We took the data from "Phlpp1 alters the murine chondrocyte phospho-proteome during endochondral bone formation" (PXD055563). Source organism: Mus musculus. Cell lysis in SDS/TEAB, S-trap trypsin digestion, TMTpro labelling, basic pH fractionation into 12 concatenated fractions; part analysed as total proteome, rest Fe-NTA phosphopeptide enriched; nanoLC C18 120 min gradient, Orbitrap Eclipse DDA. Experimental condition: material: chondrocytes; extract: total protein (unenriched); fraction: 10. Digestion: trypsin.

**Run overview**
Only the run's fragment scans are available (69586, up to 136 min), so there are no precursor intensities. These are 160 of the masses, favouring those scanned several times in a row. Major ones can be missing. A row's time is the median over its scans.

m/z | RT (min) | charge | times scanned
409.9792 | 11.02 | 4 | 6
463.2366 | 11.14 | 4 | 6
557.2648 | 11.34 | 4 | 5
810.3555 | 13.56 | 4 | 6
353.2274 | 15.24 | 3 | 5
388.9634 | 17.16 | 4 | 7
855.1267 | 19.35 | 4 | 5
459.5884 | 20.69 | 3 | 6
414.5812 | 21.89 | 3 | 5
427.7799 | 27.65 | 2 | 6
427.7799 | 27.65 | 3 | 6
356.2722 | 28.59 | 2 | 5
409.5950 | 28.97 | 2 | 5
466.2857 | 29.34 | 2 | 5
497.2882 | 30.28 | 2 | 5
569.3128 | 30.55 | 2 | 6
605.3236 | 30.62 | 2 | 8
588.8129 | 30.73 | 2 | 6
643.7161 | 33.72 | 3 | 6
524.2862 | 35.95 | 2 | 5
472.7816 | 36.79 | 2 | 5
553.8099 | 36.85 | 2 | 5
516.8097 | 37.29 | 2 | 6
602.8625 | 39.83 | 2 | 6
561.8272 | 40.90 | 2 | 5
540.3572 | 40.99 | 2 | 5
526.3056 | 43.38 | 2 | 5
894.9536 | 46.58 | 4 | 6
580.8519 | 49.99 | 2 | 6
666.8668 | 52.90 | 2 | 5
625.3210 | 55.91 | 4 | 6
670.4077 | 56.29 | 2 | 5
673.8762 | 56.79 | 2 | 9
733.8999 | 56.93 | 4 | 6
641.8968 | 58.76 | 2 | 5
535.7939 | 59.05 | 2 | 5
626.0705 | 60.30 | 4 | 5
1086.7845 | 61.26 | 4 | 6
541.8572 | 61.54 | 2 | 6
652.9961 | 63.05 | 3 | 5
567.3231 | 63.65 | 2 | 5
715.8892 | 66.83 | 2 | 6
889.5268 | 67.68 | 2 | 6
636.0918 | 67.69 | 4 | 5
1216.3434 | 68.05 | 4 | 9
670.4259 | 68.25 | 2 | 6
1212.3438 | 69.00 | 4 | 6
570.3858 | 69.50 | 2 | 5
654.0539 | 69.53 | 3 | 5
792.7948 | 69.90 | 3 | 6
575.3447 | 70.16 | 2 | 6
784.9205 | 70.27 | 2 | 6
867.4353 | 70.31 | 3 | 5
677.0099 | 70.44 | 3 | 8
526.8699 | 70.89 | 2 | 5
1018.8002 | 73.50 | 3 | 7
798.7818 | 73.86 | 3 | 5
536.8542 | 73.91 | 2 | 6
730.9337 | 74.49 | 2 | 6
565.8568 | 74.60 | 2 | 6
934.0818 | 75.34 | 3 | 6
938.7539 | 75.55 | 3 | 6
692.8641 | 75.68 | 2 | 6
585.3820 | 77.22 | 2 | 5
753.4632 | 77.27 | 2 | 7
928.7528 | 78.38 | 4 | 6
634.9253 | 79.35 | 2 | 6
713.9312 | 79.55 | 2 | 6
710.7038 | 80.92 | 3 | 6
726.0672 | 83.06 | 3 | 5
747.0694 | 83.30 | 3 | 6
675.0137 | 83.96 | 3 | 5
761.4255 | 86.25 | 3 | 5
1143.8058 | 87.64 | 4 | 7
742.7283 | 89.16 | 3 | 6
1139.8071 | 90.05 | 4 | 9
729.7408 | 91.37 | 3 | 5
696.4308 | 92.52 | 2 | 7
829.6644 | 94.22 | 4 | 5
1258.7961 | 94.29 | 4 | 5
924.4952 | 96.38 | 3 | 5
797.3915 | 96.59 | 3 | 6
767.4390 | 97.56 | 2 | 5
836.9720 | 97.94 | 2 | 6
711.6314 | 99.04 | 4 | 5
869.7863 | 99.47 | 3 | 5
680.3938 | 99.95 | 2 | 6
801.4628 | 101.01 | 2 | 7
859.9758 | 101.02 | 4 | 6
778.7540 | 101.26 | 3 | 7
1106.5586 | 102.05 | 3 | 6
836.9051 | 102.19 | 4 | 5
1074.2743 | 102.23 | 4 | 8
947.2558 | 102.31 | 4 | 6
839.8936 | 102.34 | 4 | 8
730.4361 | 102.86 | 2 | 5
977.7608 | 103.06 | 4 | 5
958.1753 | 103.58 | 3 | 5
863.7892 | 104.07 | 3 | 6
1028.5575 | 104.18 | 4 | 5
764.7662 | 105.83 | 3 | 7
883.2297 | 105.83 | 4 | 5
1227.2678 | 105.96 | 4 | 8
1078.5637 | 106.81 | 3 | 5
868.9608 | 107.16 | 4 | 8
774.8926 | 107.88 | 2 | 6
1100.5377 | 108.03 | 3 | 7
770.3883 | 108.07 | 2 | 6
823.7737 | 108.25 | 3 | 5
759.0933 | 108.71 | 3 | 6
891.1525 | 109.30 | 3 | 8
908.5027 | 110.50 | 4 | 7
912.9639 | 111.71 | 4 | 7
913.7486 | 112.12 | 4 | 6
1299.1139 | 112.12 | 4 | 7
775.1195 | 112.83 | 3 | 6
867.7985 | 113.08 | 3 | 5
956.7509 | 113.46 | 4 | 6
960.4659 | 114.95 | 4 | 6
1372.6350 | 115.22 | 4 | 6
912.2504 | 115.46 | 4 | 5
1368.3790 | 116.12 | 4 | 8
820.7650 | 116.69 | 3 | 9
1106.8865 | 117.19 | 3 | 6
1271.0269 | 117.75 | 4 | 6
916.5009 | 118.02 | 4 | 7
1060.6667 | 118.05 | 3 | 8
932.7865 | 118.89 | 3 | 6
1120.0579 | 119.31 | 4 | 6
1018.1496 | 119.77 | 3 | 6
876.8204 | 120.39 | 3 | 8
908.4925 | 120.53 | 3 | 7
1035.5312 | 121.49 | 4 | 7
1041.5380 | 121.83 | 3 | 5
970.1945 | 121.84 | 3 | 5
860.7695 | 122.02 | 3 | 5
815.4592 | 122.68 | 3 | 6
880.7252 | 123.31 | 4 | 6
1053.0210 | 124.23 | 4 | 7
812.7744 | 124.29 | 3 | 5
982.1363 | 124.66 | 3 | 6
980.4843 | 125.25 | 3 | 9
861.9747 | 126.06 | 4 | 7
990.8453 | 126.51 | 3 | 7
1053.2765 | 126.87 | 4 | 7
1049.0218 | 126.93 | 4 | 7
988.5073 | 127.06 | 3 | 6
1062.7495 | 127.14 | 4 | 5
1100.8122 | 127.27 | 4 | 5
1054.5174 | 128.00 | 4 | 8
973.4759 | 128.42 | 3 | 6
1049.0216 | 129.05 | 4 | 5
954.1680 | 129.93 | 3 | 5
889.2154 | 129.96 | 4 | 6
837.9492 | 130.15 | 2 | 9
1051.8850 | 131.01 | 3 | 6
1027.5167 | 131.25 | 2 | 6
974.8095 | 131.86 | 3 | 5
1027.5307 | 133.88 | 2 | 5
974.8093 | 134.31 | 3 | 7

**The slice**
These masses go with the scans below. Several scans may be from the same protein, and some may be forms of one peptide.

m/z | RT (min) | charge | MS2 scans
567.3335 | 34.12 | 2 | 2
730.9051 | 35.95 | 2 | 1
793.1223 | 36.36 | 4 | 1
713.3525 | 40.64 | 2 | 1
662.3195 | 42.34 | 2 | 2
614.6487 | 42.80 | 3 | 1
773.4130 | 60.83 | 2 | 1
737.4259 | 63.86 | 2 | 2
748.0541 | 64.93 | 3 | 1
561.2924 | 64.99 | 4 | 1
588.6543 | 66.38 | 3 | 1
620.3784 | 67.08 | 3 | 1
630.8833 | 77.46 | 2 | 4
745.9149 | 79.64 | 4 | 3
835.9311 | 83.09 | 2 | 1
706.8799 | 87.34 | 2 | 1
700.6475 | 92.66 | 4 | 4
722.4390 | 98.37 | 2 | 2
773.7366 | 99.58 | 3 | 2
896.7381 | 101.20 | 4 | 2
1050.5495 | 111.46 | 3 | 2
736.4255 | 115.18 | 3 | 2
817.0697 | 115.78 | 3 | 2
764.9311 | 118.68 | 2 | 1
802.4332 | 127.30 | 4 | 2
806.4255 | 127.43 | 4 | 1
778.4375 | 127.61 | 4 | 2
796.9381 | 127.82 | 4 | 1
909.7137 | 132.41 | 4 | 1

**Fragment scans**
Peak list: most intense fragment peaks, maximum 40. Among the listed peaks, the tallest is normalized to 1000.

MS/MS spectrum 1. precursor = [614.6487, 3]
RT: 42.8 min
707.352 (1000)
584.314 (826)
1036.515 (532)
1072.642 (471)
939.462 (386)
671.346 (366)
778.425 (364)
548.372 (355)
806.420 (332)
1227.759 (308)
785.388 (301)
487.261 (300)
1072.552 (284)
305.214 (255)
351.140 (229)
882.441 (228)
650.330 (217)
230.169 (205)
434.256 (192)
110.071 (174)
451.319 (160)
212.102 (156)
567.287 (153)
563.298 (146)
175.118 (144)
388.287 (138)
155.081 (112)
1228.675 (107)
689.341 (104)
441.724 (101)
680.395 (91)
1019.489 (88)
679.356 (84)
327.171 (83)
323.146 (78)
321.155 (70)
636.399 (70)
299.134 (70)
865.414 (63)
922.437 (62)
What each peak is:
int PG	155.081
y(1)	175.118
int PN	212.102
int PNS	299.134
tag ion	305.214
y(6)-H2O++	327.171
b(1)	434.256
y(8)++	441.724
y(4)	487.261
b(2)	563.298
y(5)-NH3	567.287
y(5)	584.314
b(3)	650.330
y(6)	671.346
a(4)	679.356
b(4)-H2O	689.341
b(4)	707.352
a(5)	778.425
y(7)	785.388
b(5)	806.420
y(8)-NH3	865.414
y(8)	882.441
y(9)-NH3	922.437
y(9)	939.462
y(10)-NH3	1019.489
y(10)	1036.515
Interpretation: (tmtpro)-EESGVPGPNSPPTNR
Probability: 0.99
Protein: Equilibrative nucleoside transporter 1 (Slc29a1, Q9JIM1)

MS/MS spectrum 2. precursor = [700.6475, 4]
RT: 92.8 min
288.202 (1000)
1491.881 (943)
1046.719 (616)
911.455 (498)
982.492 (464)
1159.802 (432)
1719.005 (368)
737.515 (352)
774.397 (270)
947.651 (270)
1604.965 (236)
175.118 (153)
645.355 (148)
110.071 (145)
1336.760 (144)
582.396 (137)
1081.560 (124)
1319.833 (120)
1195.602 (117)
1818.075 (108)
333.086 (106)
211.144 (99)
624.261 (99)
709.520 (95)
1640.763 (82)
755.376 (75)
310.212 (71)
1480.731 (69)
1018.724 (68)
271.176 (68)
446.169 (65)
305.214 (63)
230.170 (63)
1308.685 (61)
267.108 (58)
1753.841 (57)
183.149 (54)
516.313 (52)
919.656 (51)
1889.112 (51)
What each peak is:
immonium H	110.071
y(1)	175.118
int PL-CO	183.149
int PL	211.144
int HE	267.108
y(2)-NH3	271.176
y(2)	288.202
tag ion	305.214
int PLV	310.212
int C(cam)GD	333.086
int LC(cam)GD	446.169
y(4)	516.313
y(5)	645.355
a(1)	709.520
b(1)	737.515
y(6)	774.397
y(7)	911.455
a(3)	919.656
b(3)	947.651
y(8)	982.492
a(4)	1018.724
b(4)	1046.719
y(9)	1081.560
b(5)	1159.802
y(10)	1195.602
y(11)	1308.685
b(6)	1319.833
y(13)	1480.731
b(8)	1491.881
b(9)	1604.965
y(14)	1640.763
b(10)	1719.005
y(15)	1753.841
b(11)	1818.075
b(12)	1889.112
Interpretation: (tmtpro)-K(tmtpro)PLVLC(cam)GDLNVAHEEIDLR
Probability: 0.99
Protein: DNA repair nuclease/redox regulator APEX1 (Apex1, P28352)

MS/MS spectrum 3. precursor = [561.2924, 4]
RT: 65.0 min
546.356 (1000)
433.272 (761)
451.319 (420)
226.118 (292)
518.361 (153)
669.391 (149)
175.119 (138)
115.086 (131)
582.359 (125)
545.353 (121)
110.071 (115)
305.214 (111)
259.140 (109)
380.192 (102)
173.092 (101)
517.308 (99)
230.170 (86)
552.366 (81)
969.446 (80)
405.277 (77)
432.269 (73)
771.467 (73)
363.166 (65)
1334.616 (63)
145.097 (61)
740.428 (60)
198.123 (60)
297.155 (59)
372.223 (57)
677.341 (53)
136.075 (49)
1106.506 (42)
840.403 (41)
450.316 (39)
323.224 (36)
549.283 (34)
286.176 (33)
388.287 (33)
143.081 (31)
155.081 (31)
What each peak is:
immonium H	110.071
immonium Y	136.075
tag ion	305.214
y(1)	451.319
b(2)	549.283
y(2)	552.366
b(3)	677.341
b(4)	840.403
b(5)	969.446
b(6)	1106.506
b(8)	1334.616
Interpretation: (tmtpro)-EDQYEHLDAADVTK(tmtpro)
Probability: 0.99
Protein: Heat shock 70 kDa protein 4 (Hspa4, Q61316)

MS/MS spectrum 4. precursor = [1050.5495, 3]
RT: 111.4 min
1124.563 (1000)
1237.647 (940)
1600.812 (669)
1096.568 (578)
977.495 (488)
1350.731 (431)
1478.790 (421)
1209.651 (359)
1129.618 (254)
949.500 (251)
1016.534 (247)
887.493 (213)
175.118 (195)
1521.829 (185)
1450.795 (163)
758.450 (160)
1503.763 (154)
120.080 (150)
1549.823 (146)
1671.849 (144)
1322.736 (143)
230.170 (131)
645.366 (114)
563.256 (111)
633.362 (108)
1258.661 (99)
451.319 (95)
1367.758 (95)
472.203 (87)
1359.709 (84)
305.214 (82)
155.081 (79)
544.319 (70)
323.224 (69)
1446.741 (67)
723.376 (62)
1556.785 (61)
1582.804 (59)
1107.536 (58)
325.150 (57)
What each peak is:
immonium F	120.080
int PG	155.081
y(1)	175.118
tag ion	305.214
int PGSTE	472.203
y(5)	544.319
b(3)	633.362
y(6)	645.366
y(7)	758.450
y(8)	887.493
a(6)	949.500
b(6)	977.495
y(9)	1016.534
a(7)	1096.568
b(7)-NH3	1107.536
b(7)	1124.563
y(10)	1129.618
a(8)	1209.651
b(8)	1237.647
y(11)	1258.661
a(9)	1322.736
b(9)	1350.731
y(12)	1359.709
y(13)	1446.741
a(10)	1450.795
b(10)	1478.790
y(14)	1503.763
a(11)	1521.829
b(11)	1549.823
y(15)-H2O	1582.804
y(15)	1600.812
y(16)	1671.849
Interpretation: (tmtpro)-RGDESQFLLQAPGSTELEELTAQVAR
Probability: 0.99
Protein: Cilia- and flagella-associated protein 298 (Cfap298, Q8BL95)

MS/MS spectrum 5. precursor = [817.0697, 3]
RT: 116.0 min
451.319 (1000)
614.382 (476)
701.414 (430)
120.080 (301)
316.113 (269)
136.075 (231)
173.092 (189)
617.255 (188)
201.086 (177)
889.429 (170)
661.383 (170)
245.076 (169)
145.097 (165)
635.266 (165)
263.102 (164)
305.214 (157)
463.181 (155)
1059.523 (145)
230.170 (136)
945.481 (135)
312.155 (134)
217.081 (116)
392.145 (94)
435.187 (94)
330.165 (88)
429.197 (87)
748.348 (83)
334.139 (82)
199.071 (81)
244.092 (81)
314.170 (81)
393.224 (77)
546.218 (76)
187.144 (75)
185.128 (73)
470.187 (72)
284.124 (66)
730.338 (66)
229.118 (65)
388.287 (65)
What each peak is:
immonium F	120.080
immonium Y	136.075
a(2)	145.097
b(2)	173.092
int AI	185.128
int DT-H2O	199.071
int EA	201.086
int DT	217.081
int LD	229.118
int NE	244.092
int DE	245.076
int FD	263.102
tag ion	305.214
int LDT-H2O	312.155
int EAI	314.170
int DEA	316.113
int LDT	330.165
int AFD	334.139
int FDE	392.145
int DEAI	429.197
b(4)	435.187
y(1)	451.319
int AFDE	463.181
b(5)-H2O	546.218
y(2)	614.382
b(6)-H2O	617.255
b(6)	635.266
y(3)	701.414
b(7)-H2O	730.338
b(7)	748.348
y(5)	945.481
y(6)	1059.523
Interpretation: TAFDEAIAELDTLNEDSYK(tmtpro)
Probability: 0.99
Protein: 14-3-3 protein theta (Ywhaq, P68254)

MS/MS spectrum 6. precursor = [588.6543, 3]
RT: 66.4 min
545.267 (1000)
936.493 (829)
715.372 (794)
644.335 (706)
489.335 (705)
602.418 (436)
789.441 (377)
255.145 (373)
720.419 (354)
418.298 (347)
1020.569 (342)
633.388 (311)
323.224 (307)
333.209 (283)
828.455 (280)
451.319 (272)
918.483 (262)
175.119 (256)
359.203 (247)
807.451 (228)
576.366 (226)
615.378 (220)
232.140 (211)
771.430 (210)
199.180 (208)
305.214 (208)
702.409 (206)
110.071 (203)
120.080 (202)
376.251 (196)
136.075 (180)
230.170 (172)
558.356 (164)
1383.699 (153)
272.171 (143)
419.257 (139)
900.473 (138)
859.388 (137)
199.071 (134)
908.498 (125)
What each peak is:
y(1)	175.119
y(2)-NH3	255.145
y(2)	272.171
tag ion	305.214
y(3)	359.203
b(1)	418.298
b(2)	489.335
y(5)	545.267
b(3)-H2O	558.356
b(3)	576.366
b(4)-H2O	615.378
b(4)	633.388
y(6)	644.335
b(5)-H2O	702.409
y(7)	715.372
b(5)	720.419
b(6)-H2O	789.441
b(6)	807.451
y(8)	828.455
a(7)	908.498
b(7)-H2O	918.483
b(7)	936.493
Interpretation: (tmtpro)-LASGSSELAVGESPR
Probability: 0.99
Protein: Sorting nexin 7 (Snx7, F8WI30)

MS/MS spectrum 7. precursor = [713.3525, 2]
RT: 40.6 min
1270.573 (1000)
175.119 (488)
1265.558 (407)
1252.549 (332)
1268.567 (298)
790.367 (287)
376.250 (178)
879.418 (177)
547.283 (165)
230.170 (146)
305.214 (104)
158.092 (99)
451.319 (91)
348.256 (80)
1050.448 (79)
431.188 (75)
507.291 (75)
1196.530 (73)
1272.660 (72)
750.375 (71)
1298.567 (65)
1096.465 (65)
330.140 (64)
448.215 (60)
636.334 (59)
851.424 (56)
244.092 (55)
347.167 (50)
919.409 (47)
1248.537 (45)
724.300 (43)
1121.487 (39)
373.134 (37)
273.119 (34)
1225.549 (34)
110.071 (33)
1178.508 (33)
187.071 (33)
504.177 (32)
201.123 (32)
What each peak is:
y(1)-NH3	158.092
y(1)	175.119
int EG	187.071
int VT	201.123
int EGG	244.092
y(2)-NH3	273.119
tag ion	305.214
y(3)-NH3	330.140
y(3)	347.167
a(1)	348.256
int EGGE	373.134
b(1)	376.250
y(4)-NH3	431.188
y(4)	448.215
b(2)	507.291
y(5)	547.283
b(3)	636.334
b(5)	750.375
y(8)	790.367
a(6)	851.424
b(6)	879.418
y(9)	919.409
y(10)	1050.448
Interpretation: (tmtpro)-AMEGGEVTGDR
Probability: 0.99
Protein: Ribosomal RNA processing protein 36 homolog (Rrp36, Q3UFY0)

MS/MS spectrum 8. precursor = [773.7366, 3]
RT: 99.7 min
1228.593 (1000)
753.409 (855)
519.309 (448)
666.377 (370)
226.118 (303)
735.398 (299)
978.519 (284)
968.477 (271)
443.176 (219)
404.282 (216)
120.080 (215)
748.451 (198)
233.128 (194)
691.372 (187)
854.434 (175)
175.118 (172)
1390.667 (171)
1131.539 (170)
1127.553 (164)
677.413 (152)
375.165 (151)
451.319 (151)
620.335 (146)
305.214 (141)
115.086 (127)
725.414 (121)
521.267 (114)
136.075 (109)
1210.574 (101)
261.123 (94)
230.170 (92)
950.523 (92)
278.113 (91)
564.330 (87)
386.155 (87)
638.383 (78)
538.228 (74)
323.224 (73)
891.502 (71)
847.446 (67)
What each peak is:
immonium F	120.080
immonium Y	136.075
y(1)	175.118
int PQ	226.118
int PY-CO	233.128
int PY	261.123
int YN	278.113
tag ion	305.214
int PYN	375.165
b(1)	404.282
b(2)	519.309
y(5)	521.267
int PYNY	538.228
y(6)	620.335
a(3)	638.383
b(3)	666.377
y(7)	691.372
a(4)	725.414
b(4)-H2O	735.398
b(4)	753.409
y(8)	854.434
a(6)	950.523
y(9)	968.477
b(6)	978.519
y(10)	1131.539
y(11)-H2O	1210.574
y(11)	1228.593
Interpretation: (tmtpro)-VDFSPQLPYNYAVTASSR
Probability: 0.99
Protein: U3 small nucleolar RNA-associated protein 15 homolog (Utp15, Q8C7V3)

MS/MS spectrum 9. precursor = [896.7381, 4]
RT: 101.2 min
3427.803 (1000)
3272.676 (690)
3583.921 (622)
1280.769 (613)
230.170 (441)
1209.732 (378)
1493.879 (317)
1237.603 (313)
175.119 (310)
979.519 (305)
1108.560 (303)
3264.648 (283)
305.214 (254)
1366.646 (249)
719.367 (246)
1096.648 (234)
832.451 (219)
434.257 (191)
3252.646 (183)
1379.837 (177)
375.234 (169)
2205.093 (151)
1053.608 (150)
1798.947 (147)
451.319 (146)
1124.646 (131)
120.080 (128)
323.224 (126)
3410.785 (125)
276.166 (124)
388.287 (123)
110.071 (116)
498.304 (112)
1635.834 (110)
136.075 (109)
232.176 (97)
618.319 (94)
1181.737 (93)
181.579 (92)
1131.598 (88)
What each peak is:
immonium F	120.080
immonium Y	136.075
y(1)	175.119
tag ion	305.214
y(3)	375.234
b(1)	434.257
b(3)++	498.304
y(5)	618.319
y(6)	719.367
y(7)	832.451
y(8)	979.519
b(4)	1096.648
y(9)	1108.560
a(5)	1181.737
b(5)	1209.732
y(10)	1237.603
b(6)	1280.769
y(11)	1366.646
b(7)	1379.837
b(8)	1493.879
y(12)	1798.947
y(15)	2205.093
precursor	3583.921
Interpretation: (tmtpro)-EK(tmtpro)ETLAVNYEK(tmtpro)EEEFLTNELSR
Probability: 0.99
Protein: Coiled-coil domain-containing protein 6 (Ccdc6, D3YZP9)

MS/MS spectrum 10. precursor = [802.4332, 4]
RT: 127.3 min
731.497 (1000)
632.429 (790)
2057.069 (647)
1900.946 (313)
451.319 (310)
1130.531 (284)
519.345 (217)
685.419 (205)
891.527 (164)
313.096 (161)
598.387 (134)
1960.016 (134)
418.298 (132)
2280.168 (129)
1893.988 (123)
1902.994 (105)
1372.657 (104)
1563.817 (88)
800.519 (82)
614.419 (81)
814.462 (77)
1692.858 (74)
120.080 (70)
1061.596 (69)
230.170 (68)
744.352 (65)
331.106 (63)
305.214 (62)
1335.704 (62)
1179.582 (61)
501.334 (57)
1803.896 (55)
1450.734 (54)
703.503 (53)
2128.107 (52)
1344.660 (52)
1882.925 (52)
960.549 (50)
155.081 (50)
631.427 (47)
What each peak is:
immonium F	120.080
int PG	155.081
tag ion	305.214
b(1)	418.298
y(1)	451.319
b(2)-H2O	501.334
b(2)	519.345
y(2)	598.387
b(3)-H2O	614.419
b(3)	632.429
y(3)	685.419
a(4)	703.503
b(4)	731.497
y(4)	814.462
b(5)	891.527
b(6)-H2O	960.549
b(7)-H2O	1061.596
y(9)	1335.704
y(10)	1450.734
y(11)	1563.817
y(12)	1692.858
y(14)	1902.994
y(15)	1960.016
y(16)	2057.069
y(17)	2128.107
b(19)	2280.168
Interpretation: (tmtpro)-LTLVC(cam)STAPGPLELDLTGDLESFK(tmtpro) plus a sodium ion in place of a proton (+21.982 Da), site not determined
Probability: 0.90
Protein: Rho GDP-dissociation inhibitor 1 (Arhgdia, Q99PT1)

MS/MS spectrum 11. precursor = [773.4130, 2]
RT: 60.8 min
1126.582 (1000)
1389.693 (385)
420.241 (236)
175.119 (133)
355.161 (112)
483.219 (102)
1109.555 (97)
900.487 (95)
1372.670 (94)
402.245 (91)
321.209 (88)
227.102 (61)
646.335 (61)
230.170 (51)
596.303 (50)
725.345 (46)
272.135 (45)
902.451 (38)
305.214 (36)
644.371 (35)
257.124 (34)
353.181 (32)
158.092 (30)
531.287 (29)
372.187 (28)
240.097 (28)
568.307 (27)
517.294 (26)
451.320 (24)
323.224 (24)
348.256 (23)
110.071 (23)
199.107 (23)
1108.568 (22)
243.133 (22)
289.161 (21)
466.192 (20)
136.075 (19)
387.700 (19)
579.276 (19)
What each peak is:
y(1)-NH3	158.092
y(1)	175.119
int PE-CO	199.107
int PE	227.102
int LE	243.133
int QQ	257.124
y(2)-NH3	272.135
y(2)	289.161
tag ion	305.214
int PEQ	355.161
y(3)	402.245
b(1)	420.241
int PEQQ	483.219
b(2)	517.294
y(4)	531.287
int PEQQL	596.303
y(5)	644.371
b(3)	646.335
int PEQQLE	725.345
y(7)	900.487
b(5)	902.451
y(9)-H2O	1108.568
y(9)-NH3	1109.555
y(9)	1126.582
Interpretation: (tmtpro)-DPEQQLELNR
Probability: 0.99
Protein: Protein TMEPAI (Pmepa1, Q9D7R2)

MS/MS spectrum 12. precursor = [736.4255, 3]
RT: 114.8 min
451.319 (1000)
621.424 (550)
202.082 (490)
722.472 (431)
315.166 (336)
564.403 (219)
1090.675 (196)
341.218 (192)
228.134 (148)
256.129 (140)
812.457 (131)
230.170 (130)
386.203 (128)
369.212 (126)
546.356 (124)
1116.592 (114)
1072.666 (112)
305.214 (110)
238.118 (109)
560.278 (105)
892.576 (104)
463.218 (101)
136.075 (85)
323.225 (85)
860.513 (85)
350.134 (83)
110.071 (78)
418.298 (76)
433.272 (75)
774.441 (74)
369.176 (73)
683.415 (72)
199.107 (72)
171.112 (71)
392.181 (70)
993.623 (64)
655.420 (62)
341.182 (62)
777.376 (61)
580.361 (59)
What each peak is:
immonium Y	136.075
int GL	171.112
int PT	199.107
b(2)	202.082
int NL	228.134
int PTG-H2O	238.118
int PTG	256.129
tag ion	305.214
b(3)	315.166
int IVQ	341.218
int AYD	350.134
b(4)-NH3	369.176
int LPTG	369.212
b(4)	386.203
int YDI	392.181
y(1)	451.319
int LAYD	463.218
y(2)	564.403
y(3)	621.424
y(4)	722.472
b(7)	777.376
y(6)	892.576
y(7)	993.623
y(8)-H2O	1072.666
y(8)	1090.675
Interpretation: SNLAYDIVQLPTGLTGIK(tmtpro)
Probability: 0.99
Protein: Heat shock 70 kDa protein 4 (Hspa4, Q61316)

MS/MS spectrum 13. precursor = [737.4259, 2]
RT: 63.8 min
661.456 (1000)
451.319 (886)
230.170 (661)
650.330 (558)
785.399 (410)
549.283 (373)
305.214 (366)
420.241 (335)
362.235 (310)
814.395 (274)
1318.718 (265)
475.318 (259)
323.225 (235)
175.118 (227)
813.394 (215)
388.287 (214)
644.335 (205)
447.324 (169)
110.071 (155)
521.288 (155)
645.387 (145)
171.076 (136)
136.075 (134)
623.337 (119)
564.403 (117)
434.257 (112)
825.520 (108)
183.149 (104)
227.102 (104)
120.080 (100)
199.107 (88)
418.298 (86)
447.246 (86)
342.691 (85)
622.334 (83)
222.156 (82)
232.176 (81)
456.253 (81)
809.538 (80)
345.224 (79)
What each peak is:
immonium Y	136.075
tag ion	305.214
b(1)	420.241
y(1)	451.319
a(2)	521.288
b(2)	549.283
y(2)	564.403
a(3)	622.334
b(3)	650.330
y(3)	661.456
a(4)	785.399
b(4)	813.394
Interpretation: (tmtpro)-DETYPIK(tmtpro)
Probability: 0.99
Protein: Polypeptide N-acetylgalactosaminyltransferase 3 (Galnt3, P70419) (or a close relative)

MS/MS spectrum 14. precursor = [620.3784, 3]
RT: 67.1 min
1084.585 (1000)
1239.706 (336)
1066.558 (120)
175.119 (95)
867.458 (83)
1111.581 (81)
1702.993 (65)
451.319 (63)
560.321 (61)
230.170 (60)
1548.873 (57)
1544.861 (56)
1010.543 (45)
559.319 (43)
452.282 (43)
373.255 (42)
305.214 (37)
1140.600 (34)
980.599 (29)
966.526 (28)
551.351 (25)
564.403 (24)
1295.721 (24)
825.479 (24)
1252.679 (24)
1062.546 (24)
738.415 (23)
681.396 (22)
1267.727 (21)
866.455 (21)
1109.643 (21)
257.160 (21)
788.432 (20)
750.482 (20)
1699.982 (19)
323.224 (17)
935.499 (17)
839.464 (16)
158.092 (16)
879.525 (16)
What each peak is:
tag ion	305.214
y(1)	451.319
y(2)	564.403
y(3)	750.482
y(4)	879.525
b(3)	980.599
b(4)	1109.643
a(5)	1267.727
b(5)	1295.721
Interpretation: (tmtpro)-K(tmtpro)QDEWIK(tmtpro)
Probability: 0.90
Protein: Ubiquitin carboxyl-terminal hydrolase 14 (Usp14, Q9JMA1)

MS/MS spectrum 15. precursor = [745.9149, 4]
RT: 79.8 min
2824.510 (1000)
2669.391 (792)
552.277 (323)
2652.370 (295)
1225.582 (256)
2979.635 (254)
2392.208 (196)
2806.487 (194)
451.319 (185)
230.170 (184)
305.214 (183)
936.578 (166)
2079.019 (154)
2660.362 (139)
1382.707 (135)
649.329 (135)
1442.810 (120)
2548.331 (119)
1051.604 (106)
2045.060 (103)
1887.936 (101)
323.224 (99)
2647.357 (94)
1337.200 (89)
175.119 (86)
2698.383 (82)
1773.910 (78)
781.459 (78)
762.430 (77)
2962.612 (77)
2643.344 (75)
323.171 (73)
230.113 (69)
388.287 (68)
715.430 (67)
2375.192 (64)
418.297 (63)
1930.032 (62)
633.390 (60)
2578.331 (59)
What each peak is:
tag ion	305.214
y(1)	451.319
b(3)	633.390
b(4)	762.430
y(5)	936.578
y(6)	1051.604
b(9)	1382.707
b(11)	1930.032
b(12)	2045.060
Interpretation: (tmtpro)-SIQEIQELDK(tmtpro)DDESLRK(tmtpro) and a sodium ion in place of a proton (+21.982 Da), position not fixed by the fragments
Probability: 0.40
Protein: Rho GDP-dissociation inhibitor 1 (Arhgdia, Q99PT1), if the peptide is right

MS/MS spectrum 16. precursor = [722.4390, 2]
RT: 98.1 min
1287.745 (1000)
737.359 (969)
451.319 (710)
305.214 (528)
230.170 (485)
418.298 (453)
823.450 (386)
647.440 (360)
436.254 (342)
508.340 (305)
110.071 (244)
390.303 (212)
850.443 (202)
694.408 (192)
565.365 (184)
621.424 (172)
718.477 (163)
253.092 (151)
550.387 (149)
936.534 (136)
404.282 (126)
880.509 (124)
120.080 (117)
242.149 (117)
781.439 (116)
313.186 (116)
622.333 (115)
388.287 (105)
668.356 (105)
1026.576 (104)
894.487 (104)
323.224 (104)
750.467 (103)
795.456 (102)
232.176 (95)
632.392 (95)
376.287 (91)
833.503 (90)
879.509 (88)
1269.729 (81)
What each peak is:
immonium F	120.080
tag ion	305.214
a(1)	390.303
b(1)	418.298
y(1)	451.319
y(2)	508.340
b(2)	565.365
y(3)	621.424
b(3)	694.408
y(4)	750.467
a(4)	795.456
b(4)	823.450
y(5)	879.509
b(5)	936.534
y(6)	1026.576
Interpretation: (tmtpro)-LFEELGK(tmtpro)
Probability: 0.99
Protein: Heat shock 70 kDa protein 4 (Hspa4, Q61316) (or a close relative)
Probable co-eluting peptide: (tmtpro)-MWDLNSNQAIQIAQHDAPVK(tmtpro) (4+), giving y(2) 550.387, b(2) 622.333, y(3) 647.440, y(4) 718.477, b(3) 737.359, y(5) 833.503, b(4) 850.443

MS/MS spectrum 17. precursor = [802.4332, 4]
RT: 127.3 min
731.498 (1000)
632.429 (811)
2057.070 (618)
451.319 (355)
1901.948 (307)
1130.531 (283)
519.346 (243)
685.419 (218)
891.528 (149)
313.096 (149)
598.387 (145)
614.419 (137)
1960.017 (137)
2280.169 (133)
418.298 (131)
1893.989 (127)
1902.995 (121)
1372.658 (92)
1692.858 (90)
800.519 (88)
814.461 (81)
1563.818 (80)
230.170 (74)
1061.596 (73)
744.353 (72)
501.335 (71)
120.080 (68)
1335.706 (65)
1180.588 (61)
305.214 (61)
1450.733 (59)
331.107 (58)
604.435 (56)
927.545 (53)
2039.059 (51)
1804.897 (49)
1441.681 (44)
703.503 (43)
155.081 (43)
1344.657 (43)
Same precursor as scan 10 and at about the same time. A modification may sit on another residue here, which would move the fragments between the two sites. The peaks in common include that scan's y(3), y(4), y(10), y(11), y(12), y(14), y(15) and y(16).
What each peak is:
immonium F	120.080
int PG	155.081
tag ion	305.214
b(1)	418.298
y(1)	451.319
b(2)-H2O	501.335
b(2)	519.346
y(2)	598.387
a(3)	604.435
b(3)-H2O	614.419
b(3)	632.429
y(3)	685.419
a(4)	703.503
b(4)	731.498
y(4)	814.461
b(5)	891.528
y(5)	927.545
b(7)-H2O	1061.596
y(10)	1450.733
y(11)	1563.818
y(12)	1692.858
b(15)	1893.989
y(14)	1902.995
y(15)	1960.017
y(16)-H2O	2039.059
y(16)	2057.070
b(19)	2280.169
Interpretation: (tmtpro)-LTLVC(cam)STAPGPLELDLTGDLESFK(tmtpro) and a sodium ion in place of a proton (+21.982 Da), position not fixed by the fragments
Probability: 0.90
Protein: Rho GDP-dissociation inhibitor 1 (Arhgdia, Q99PT1)

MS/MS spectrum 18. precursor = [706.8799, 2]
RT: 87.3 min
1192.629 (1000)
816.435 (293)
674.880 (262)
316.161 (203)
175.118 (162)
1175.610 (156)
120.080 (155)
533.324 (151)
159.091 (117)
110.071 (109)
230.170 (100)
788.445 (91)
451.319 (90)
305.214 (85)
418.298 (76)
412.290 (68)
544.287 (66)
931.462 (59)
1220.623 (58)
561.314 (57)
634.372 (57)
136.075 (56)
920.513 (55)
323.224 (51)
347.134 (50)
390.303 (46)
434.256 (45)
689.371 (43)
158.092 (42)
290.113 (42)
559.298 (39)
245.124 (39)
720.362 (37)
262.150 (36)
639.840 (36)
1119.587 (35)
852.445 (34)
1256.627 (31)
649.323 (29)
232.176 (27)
What each peak is:
y(1)-NH3	158.092
immonium W	159.091
y(1)	175.118
y(2)-NH3	245.124
y(2)	262.150
tag ion	305.214
a(1)	390.303
b(1)	418.298
b(2)	533.324
y(4)-NH3	544.287
y(4)	561.314
b(3)	634.372
precursor-CH4SO++	674.880
b(5)-CH4SO	788.445
y(7)-CH4SO	816.435
b(5)	852.445
y(8)-CH4SO	931.462
b(8)-H2O	1220.623
Interpretation: (tmtpro)-LDTAM(ox)WLSR
Probability: 0.99
Protein: Transmembrane protein 33 (Tmem33, Q9CR67)

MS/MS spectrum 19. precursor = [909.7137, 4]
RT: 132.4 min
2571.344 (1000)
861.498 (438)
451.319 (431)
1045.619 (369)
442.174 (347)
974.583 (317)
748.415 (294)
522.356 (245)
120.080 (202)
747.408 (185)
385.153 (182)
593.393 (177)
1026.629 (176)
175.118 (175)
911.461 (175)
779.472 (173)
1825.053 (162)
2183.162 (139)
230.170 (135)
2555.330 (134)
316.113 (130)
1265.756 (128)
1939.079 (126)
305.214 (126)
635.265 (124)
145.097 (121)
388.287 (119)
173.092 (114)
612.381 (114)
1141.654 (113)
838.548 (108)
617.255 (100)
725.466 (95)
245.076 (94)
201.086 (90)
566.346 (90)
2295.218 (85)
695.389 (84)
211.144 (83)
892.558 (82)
What each peak is:
immonium F	120.080
a(2)	145.097
b(2)	173.092
y(1)	175.118
tag ion	305.214
y(5)-CH4SO	612.381
b(6)-H2O	617.255
b(6)	635.265
y(6)-CH4SO	725.466
y(7)-CH4SO	838.548
y(9)-CH4SO	1026.629
y(10)-CH4SO	1141.654
y(14)-CH4SO	1939.079
Interpretation: TAFDEAIAELDTLNEDSYK(tmtpro)DSTLIM(ox)QLLR
Probability: 0.60
Protein: 14-3-3 protein theta (Ywhaq, P68254), if the peptide is right

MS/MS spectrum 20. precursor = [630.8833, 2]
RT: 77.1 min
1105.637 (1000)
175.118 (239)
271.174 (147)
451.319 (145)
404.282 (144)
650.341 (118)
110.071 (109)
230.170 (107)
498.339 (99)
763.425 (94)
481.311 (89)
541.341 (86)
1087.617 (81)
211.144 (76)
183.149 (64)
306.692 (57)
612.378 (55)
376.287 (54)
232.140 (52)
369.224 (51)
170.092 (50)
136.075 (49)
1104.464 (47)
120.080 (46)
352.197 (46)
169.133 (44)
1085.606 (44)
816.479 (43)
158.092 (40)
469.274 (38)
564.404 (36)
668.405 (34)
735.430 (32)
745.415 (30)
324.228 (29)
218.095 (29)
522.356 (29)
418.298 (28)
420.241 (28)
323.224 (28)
What each peak is:
y(1)-NH3	158.092
y(1)	175.118
y(2)-NH3	271.174
int LPL	324.228
y(4)-NH3	481.311
y(4)	498.339
b(4)	650.341
a(5)	735.430
b(5)-H2O	745.415
b(5)	763.425
Interpretation: (tmtpro)-GSNSLPLLR
Probability: 0.90
Protein: Transmembrane protein 33 (Tmem33, Q9CR67)

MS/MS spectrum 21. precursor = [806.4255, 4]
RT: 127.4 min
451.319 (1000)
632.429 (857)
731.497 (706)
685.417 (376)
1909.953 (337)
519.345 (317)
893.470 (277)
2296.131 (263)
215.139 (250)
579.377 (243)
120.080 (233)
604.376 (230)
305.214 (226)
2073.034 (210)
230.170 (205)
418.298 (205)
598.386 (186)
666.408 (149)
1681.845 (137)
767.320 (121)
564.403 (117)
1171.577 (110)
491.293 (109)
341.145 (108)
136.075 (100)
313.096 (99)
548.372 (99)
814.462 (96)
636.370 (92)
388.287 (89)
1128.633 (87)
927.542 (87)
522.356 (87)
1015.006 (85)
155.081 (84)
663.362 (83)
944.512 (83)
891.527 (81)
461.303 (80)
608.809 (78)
Relative to scan 10, this peptide measures about 15.97 Da heavier. Recurring here: that scan's b(2), b(3), b(4), b(5), y(1), y(2), y(3) and y(4). Shifted by that mass: scan 10's b(19) to 2296.131, y(16) to 2073.034.
What each peak is:
immonium F	120.080
int PG	155.081
int TL	215.139
tag ion	305.214
b(1)	418.298
y(1)	451.319
b(2)	519.345
y(2)	598.386
b(3)	632.429
y(3)	685.417
b(4)	731.497
y(4)	814.462
b(5)	891.527
y(5)	927.542
b(13)	1681.845
b(15)	1909.953
y(16)	2073.034
b(19)	2296.131
Interpretation: (tmtpro)-LTLVC(cam)STAPGPLELDLTGDLESFK(tmtpro) with a calcium ion in place of two protons (+37.947 Da); the site is not settled
Probability: 0.90
Protein: Rho GDP-dissociation inhibitor 1 (Arhgdia, Q99PT1)

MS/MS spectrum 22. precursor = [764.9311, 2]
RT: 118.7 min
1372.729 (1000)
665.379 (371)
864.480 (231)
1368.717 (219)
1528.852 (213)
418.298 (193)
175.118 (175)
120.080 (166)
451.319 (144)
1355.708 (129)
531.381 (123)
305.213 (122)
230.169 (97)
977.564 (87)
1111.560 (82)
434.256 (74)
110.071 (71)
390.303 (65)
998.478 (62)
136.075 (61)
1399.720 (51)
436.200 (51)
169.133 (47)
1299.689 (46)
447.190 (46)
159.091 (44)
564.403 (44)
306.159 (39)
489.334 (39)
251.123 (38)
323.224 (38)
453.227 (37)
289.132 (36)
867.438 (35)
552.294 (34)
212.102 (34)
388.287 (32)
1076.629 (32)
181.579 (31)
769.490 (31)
What each peak is:
immonium F	120.080
y(1)	175.118
y(2)-NH3	289.132
tag ion	305.213
y(2)	306.159
a(1)	390.303
b(1)	418.298
y(3)-NH3	436.200
int LMSD	447.190
y(3)	453.227
b(2)	531.381
y(4)	552.294
y(5)	665.379
b(5)	864.480
y(7)	867.438
b(6)	977.564
y(8)	998.478
b(7)	1076.629
y(9)	1111.560
precursor	1528.852
Interpretation: (tmtpro)-LLMSDIVFMR
Probability: 0.99
Protein: BMS1 homolog, ribosome assembly protein (Yeast) (Bms1, Q6PGF5)

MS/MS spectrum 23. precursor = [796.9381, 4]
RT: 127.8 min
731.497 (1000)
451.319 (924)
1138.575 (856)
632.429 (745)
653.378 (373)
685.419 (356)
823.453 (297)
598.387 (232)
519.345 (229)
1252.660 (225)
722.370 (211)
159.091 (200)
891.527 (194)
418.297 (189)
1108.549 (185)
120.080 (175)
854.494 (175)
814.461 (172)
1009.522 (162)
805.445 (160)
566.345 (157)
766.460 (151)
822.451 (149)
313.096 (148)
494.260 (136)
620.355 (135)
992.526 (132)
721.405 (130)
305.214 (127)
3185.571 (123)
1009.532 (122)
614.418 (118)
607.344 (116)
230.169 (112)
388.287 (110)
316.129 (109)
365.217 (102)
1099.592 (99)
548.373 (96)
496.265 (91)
Compared with scan 10, the neutral mass is about 21.98 Da lighter. Shared peaks include that scan's b(2), b(3), b(4), b(5), y(1), y(2), y(3) and y(4).
What each peak is:
immonium F	120.080
tag ion	305.214
int PGPL	365.217
b(1)	418.297
y(1)	451.319
int PGPLE	494.260
b(2)	519.345
y(2)	598.387
int PGPLEL	607.344
b(3)-H2O	614.418
b(3)	632.429
y(3)	685.419
b(4)	731.497
y(4)	814.461
b(5)	891.527
y(16)-NH3++	1009.532
y(7)	1099.592
Interpretation: (tmtpro)-LTLVC(cam)STAPGPLELDLTGDLESFK(tmtpro)
Probability: 0.90
Protein: Rho GDP-dissociation inhibitor 1 (Arhgdia, Q99PT1)
Probable co-eluting peptide: (tmtpro)-DSITTWEILAVSLSDK(tmtpro) (3+), giving y(2) 566.345, b(3) 620.355, y(3) 653.378, b(4) 721.405, y(4) 766.460, b(5) 822.451

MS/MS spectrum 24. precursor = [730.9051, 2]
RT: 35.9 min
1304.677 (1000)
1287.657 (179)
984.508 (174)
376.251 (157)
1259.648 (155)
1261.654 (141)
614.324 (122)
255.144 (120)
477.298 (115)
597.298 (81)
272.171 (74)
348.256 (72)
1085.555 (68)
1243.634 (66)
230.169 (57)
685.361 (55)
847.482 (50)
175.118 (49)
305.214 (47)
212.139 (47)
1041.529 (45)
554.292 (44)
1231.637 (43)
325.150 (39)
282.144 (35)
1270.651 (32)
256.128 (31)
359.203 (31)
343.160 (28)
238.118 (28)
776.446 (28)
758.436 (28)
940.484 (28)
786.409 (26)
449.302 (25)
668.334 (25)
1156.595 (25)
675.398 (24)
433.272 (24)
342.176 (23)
What each peak is:
y(1)	175.118
int PGT-H2O	238.118
y(2)-NH3	255.144
int PGT	256.128
y(2)	272.171
tag ion	305.214
y(3)-NH3	342.176
int PGTS	343.160
a(1)	348.256
y(3)	359.203
b(1)	376.251
a(2)	449.302
b(2)	477.298
y(6)-NH3	597.298
y(6)	614.324
y(7)-NH3	668.334
b(4)	675.398
y(7)	685.361
b(5)-H2O	758.436
b(5)	776.446
y(8)	786.409
b(6)	847.482
y(10)	984.508
y(11)	1085.555
Interpretation: (tmtpro)-ATPTTAPGTSPR
Probability: 0.99
Protein: Arf-GAP with GTPase, ANK repeat and PH domain-containing protein 3 (Agap3, Q8VHH5)

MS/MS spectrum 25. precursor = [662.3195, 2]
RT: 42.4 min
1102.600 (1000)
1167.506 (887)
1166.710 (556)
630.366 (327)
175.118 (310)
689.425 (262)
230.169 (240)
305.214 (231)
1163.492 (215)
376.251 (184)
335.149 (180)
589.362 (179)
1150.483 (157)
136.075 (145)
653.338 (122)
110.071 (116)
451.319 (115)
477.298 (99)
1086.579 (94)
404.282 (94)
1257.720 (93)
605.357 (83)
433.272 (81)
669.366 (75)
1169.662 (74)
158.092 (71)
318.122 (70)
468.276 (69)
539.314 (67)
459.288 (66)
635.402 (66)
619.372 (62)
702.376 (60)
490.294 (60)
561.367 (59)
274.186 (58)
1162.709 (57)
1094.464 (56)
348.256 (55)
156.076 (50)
What each peak is:
immonium Y	136.075
y(1)-NH3	158.092
y(1)	175.118
tag ion	305.214
y(2)-NH3	318.122
y(2)	335.149
b(1)	468.276
b(2)	539.314
b(3)	702.376
Interpretation: (tmtpro)-YAYTGEC(cam)R
Probability: 0.90
Protein: DNA-directed RNA polymerase II subunit RPB2 (Polr2b, Q8CFI7)

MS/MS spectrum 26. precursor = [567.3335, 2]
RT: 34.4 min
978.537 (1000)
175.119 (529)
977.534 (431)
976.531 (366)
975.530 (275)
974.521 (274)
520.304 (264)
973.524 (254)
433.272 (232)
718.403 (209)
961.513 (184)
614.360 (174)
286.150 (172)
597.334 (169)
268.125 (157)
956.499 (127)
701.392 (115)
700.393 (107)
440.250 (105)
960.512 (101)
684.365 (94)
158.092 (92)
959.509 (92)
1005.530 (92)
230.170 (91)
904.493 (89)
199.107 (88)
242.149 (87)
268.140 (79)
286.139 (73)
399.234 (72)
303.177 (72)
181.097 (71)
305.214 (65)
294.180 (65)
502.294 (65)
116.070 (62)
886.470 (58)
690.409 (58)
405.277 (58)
What each peak is:
y(1)-NH3	158.092
y(1)	175.119
int SPT	286.139
y(2)-NH3	286.150
y(2)	303.177
tag ion	305.214
y(3)-NH3	399.234
a(1)	405.277
b(1)	433.272
int PTLQ	440.250
b(2)-H2O	502.294
b(2)	520.304
y(5)-NH3	597.334
y(5)	614.360
y(6)-NH3	684.365
a(4)	690.409
b(4)-H2O	700.393
y(6)	701.392
b(4)	718.403
Interpretation: (tmtpro)-QSPTLQR
Probability: 0.99
Protein: Ubiquitin carboxyl-terminal hydrolase 14 (Usp14, Q9JMA1)

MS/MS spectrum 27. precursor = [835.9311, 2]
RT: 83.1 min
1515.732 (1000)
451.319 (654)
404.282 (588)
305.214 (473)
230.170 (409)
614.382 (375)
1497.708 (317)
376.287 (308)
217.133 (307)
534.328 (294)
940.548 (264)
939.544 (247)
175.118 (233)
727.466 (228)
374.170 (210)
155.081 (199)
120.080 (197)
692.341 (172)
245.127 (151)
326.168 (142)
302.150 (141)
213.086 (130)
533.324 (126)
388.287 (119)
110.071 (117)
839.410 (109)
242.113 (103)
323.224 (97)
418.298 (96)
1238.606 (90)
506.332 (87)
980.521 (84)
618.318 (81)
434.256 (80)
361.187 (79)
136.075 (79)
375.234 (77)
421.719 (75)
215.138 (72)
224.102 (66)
Relative to scan 9, the neutral mass is about 1913.08 Da lighter. Recurring here: scan 9's b(1), y(1), y(3) and y(5).
What each peak is:
immonium F	120.080
y(1)	175.118
tag ion	305.214
y(3)	375.234
b(1)	434.256
y(5)	618.318
b(3)	692.341
b(4)	839.410
Interpretation: (tmtpro)-EEEFLTNELSR
Probability: 0.90
Protein: Coiled-coil domain-containing protein 6 (Ccdc6, D3YZP9)

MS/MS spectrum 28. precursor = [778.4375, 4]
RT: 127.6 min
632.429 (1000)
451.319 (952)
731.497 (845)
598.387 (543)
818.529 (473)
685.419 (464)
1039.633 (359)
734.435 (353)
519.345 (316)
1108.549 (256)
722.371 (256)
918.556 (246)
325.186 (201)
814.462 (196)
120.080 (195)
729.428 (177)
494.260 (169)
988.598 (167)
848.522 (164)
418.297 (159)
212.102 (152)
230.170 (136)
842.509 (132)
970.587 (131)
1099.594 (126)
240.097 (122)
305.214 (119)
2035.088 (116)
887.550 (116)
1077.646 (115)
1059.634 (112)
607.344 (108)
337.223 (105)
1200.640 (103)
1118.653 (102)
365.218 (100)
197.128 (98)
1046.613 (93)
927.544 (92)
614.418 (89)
What each peak is: nothing assigned
Interpretation: no confident match
Some peaks fit a peptide that may have been co-isolated: (tmtpro)-VTTQLAQADSSQVPNLIPVLMFK(tmtpro) (4+), giving y(1) 451.319, y(2) 598.387, y(3) 729.428, b(4) 734.435, y(4) 842.509, b(6) 918.556, b(7) 1046.613

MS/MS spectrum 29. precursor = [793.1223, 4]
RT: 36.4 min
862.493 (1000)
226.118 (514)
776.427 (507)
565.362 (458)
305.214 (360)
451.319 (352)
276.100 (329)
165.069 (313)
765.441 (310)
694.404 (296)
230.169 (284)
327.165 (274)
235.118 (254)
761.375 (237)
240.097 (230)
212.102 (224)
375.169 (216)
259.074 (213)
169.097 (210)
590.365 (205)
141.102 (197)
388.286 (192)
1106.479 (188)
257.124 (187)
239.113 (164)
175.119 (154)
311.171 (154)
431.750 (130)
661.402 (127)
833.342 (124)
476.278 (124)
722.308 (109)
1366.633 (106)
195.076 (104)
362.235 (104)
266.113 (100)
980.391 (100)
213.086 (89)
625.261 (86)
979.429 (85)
What each peak is:
b(2)-CH4SO	212.102
b(2)-NH3	259.074
b(2)	276.100
tag ion	305.214
b(3)-CH4SO	311.171
int PQT	327.165
b(3)	375.169
y(5)++	431.750
y(1)	451.319
y(2)	565.362
y(3)	694.404
int PHTEEQ	722.308
y(4)	765.441
y(5)	862.493
Interpretation: M(ox)QVDQEEPHTEEQQQQPQTPAENK(tmtpro)
Probability: 0.90
Protein: Heat shock 70 kDa protein 4 (Hspa4, Q61316)

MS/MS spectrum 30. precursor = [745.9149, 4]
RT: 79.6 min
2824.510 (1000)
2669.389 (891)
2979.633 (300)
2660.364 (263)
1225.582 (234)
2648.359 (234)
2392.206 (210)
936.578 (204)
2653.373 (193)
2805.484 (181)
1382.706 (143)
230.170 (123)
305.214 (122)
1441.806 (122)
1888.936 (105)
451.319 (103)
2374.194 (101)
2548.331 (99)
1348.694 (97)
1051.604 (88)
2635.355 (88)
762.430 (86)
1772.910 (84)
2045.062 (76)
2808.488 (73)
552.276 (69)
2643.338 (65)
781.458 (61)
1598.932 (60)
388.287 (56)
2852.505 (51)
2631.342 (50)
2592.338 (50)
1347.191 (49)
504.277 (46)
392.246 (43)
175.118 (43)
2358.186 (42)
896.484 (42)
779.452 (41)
What each peak is:
tag ion	305.214
b(1)	392.246
y(1)	451.319
b(4)	762.430
y(5)	936.578
y(6)	1051.604
b(9)	1382.706
y(8)	1598.932
b(12)	2045.062
Interpretation: (tmtpro)-SIQEIQELDK(tmtpro)DDESLRK(tmtpro) + a sodium ion in place of a proton (+21.982 Da) (site open)
Probability: 0.40
Protein: Rho GDP-dissociation inhibitor 1 (Arhgdia, Q99PT1), if the peptide is right

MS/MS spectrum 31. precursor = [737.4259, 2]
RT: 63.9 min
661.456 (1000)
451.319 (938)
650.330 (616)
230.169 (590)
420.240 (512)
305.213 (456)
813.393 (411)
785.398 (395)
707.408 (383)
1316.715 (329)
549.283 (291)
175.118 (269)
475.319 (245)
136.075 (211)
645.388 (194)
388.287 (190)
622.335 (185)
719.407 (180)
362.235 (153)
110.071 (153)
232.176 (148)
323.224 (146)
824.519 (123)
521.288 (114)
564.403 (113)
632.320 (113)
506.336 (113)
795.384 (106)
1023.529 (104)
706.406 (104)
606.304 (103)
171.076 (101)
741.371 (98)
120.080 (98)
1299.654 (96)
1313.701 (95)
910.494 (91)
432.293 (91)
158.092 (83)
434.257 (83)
Same precursor as scan 13 and at about the same time. The peaks in common include scan 13's b(1), b(2), b(3), b(4), y(1), y(2) and y(3).
What each peak is:
immonium Y	136.075
tag ion	305.213
b(1)	420.240
y(1)	451.319
a(2)	521.288
b(2)	549.283
y(2)	564.403
a(3)	622.335
b(3)-H2O	632.320
b(3)	650.330
y(3)	661.456
a(4)	785.398
b(4)-H2O	795.384
b(4)	813.393
y(4)	824.519
b(6)	1023.529
Interpretation: (tmtpro)-DETYPIK(tmtpro)
Probability: 0.99
Protein: Polypeptide N-acetylgalactosaminyltransferase 3 (Galnt3, P70419) (or a close relative)

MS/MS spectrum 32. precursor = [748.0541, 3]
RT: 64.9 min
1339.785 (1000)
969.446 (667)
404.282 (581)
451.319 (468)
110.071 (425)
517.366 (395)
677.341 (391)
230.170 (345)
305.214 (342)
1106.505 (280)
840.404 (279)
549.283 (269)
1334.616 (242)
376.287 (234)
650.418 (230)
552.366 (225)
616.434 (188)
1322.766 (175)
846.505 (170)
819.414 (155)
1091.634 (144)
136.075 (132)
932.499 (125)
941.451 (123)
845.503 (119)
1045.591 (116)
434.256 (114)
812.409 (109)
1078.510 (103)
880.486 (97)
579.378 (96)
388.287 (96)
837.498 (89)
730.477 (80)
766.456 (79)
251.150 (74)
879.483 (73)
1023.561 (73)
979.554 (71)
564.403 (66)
The same neutral mass as scan 3, at another charge and at about the same time. The peaks in common include that scan's b(2), b(3), b(4), b(5), b(6), b(8), y(1) and y(2).
What each peak is:
immonium H	110.071
immonium Y	136.075
int HL	251.150
tag ion	305.214
b(1)	434.256
y(1)	451.319
b(2)	549.283
y(2)	552.366
b(3)	677.341
y(4)	766.456
a(4)	812.409
y(5)	837.498
b(4)	840.404
a(5)	941.451
b(5)	969.446
y(7)	1023.561
a(6)	1078.510
b(6)	1106.505
b(8)	1334.616
Interpretation: (tmtpro)-EDQYEHLDAADVTK(tmtpro)
Probability: 0.99
Protein: Heat shock 70 kDa protein 4 (Hspa4, Q61316)
Probable co-eluting peptide: (tmtpro)-VLVNDAQK(tmtpro) (2+), giving b(2) 517.366, y(2) 579.378, b(3) 616.434, y(3) 650.418, b(4) 730.477, b(5) 845.503, y(5) 879.483, y(7) 1091.634

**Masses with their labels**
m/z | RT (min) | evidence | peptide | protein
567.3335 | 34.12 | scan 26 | (tmtpro)-QSPTLQR | Usp14
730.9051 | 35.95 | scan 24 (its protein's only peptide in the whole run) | (tmtpro)-ATPTTAPGTSPR | Agap3 (rests on one peptide)
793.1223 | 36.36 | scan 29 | M(ox)QVDQEEPHTEEQQQQPQTPAENK(tmtpro) | Hspa4
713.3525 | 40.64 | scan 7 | (tmtpro)-AMEGGEVTGDR | Rrp36
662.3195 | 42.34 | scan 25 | (tmtpro)-YAYTGEC(cam)R | Polr2b
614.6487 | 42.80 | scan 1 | (tmtpro)-EESGVPGPNSPPTNR | Slc29a1
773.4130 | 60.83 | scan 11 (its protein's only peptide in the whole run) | (tmtpro)-DPEQQLELNR | Pmepa1 (rests on one peptide)
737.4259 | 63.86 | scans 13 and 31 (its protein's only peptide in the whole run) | (tmtpro)-DETYPIK(tmtpro) | Galnt3 (or a close relative) (rests on one peptide)
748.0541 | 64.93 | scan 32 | (tmtpro)-EDQYEHLDAADVTK(tmtpro) | Hspa4
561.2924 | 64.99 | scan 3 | (tmtpro)-EDQYEHLDAADVTK(tmtpro) | Hspa4
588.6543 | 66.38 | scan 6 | (tmtpro)-LASGSSELAVGESPR | Snx7
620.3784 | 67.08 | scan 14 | (tmtpro)-K(tmtpro)QDEWIK(tmtpro) | Usp14
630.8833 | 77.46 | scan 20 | (tmtpro)-GSNSLPLLR | Tmem33
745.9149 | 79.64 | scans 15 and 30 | (tmtpro)-SIQEIQELDK(tmtpro)DDESLRK(tmtpro) + a sodium ion in place of a proton (+21.982 Da) (site open) (only a guess) | Arhgdia, if the peptide is right
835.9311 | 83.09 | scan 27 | (tmtpro)-EEEFLTNELSR | Ccdc6
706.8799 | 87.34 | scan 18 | (tmtpro)-LDTAM(ox)WLSR | Tmem33
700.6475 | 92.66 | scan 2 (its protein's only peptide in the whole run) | (tmtpro)-K(tmtpro)PLVLC(cam)GDLNVAHEEIDLR | Apex1 (rests on one peptide)
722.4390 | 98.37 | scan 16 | (tmtpro)-LFEELGK(tmtpro) | Hspa4 (or a close relative)
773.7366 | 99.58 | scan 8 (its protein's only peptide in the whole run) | (tmtpro)-VDFSPQLPYNYAVTASSR | Utp15 (rests on one peptide)
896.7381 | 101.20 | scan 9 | (tmtpro)-EK(tmtpro)ETLAVNYEK(tmtpro)EEEFLTNELSR | Ccdc6
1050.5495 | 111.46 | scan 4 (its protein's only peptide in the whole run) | (tmtpro)-RGDESQFLLQAPGSTELEELTAQVAR | Cfap298 (rests on one peptide)
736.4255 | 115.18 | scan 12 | SNLAYDIVQLPTGLTGIK(tmtpro) | Hspa4
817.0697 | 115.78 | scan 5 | TAFDEAIAELDTLNEDSYK(tmtpro) | Ywhaq
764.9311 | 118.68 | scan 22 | (tmtpro)-LLMSDIVFMR | Bms1
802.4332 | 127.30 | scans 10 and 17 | (tmtpro)-LTLVC(cam)STAPGPLELDLTGDLESFK(tmtpro) + a sodium ion in place of a proton (+21.982 Da) (site open) | Arhgdia
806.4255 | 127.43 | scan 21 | (tmtpro)-LTLVC(cam)STAPGPLELDLTGDLESFK(tmtpro) with a calcium ion in place of two protons (+37.947 Da); the site is not settled | Arhgdia
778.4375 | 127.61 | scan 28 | unknown | -
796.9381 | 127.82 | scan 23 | (tmtpro)-LTLVC(cam)STAPGPLELDLTGDLESFK(tmtpro) | Arhgdia
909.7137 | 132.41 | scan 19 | TAFDEAIAELDTLNEDSYK(tmtpro)DSTLIM(ox)QLLR (uncertain) | Ywhaq, if the peptide is right

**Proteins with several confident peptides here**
- Scans 3, 12, 16, 29 and 32: 4 peptides of Heat shock 70 kDa protein 4 (Hspa4, Q61316). These scans cover residues 85-102, 522-545, 699-705 and 721-734 of its 841 residues. 1 of the peptides could also come from a close relative.
- Scans 9 and 27: 2 peptides of Coiled-coil domain-containing protein 6 (Ccdc6, D3YZP9). These scans cover residues 119-140 of its 469 residues.
- Scans 14 and 26: 2 peptides of Ubiquitin carboxyl-terminal hydrolase 14 (Usp14, Q9JMA1). These scans cover residues 301-307 and 442-448 of its 493 residues.
- Scans 18 and 20: 2 peptides of Transmembrane protein 33 (Tmem33, Q9CR67). These scans cover residues 23-31 and 135-143 of its 247 residues.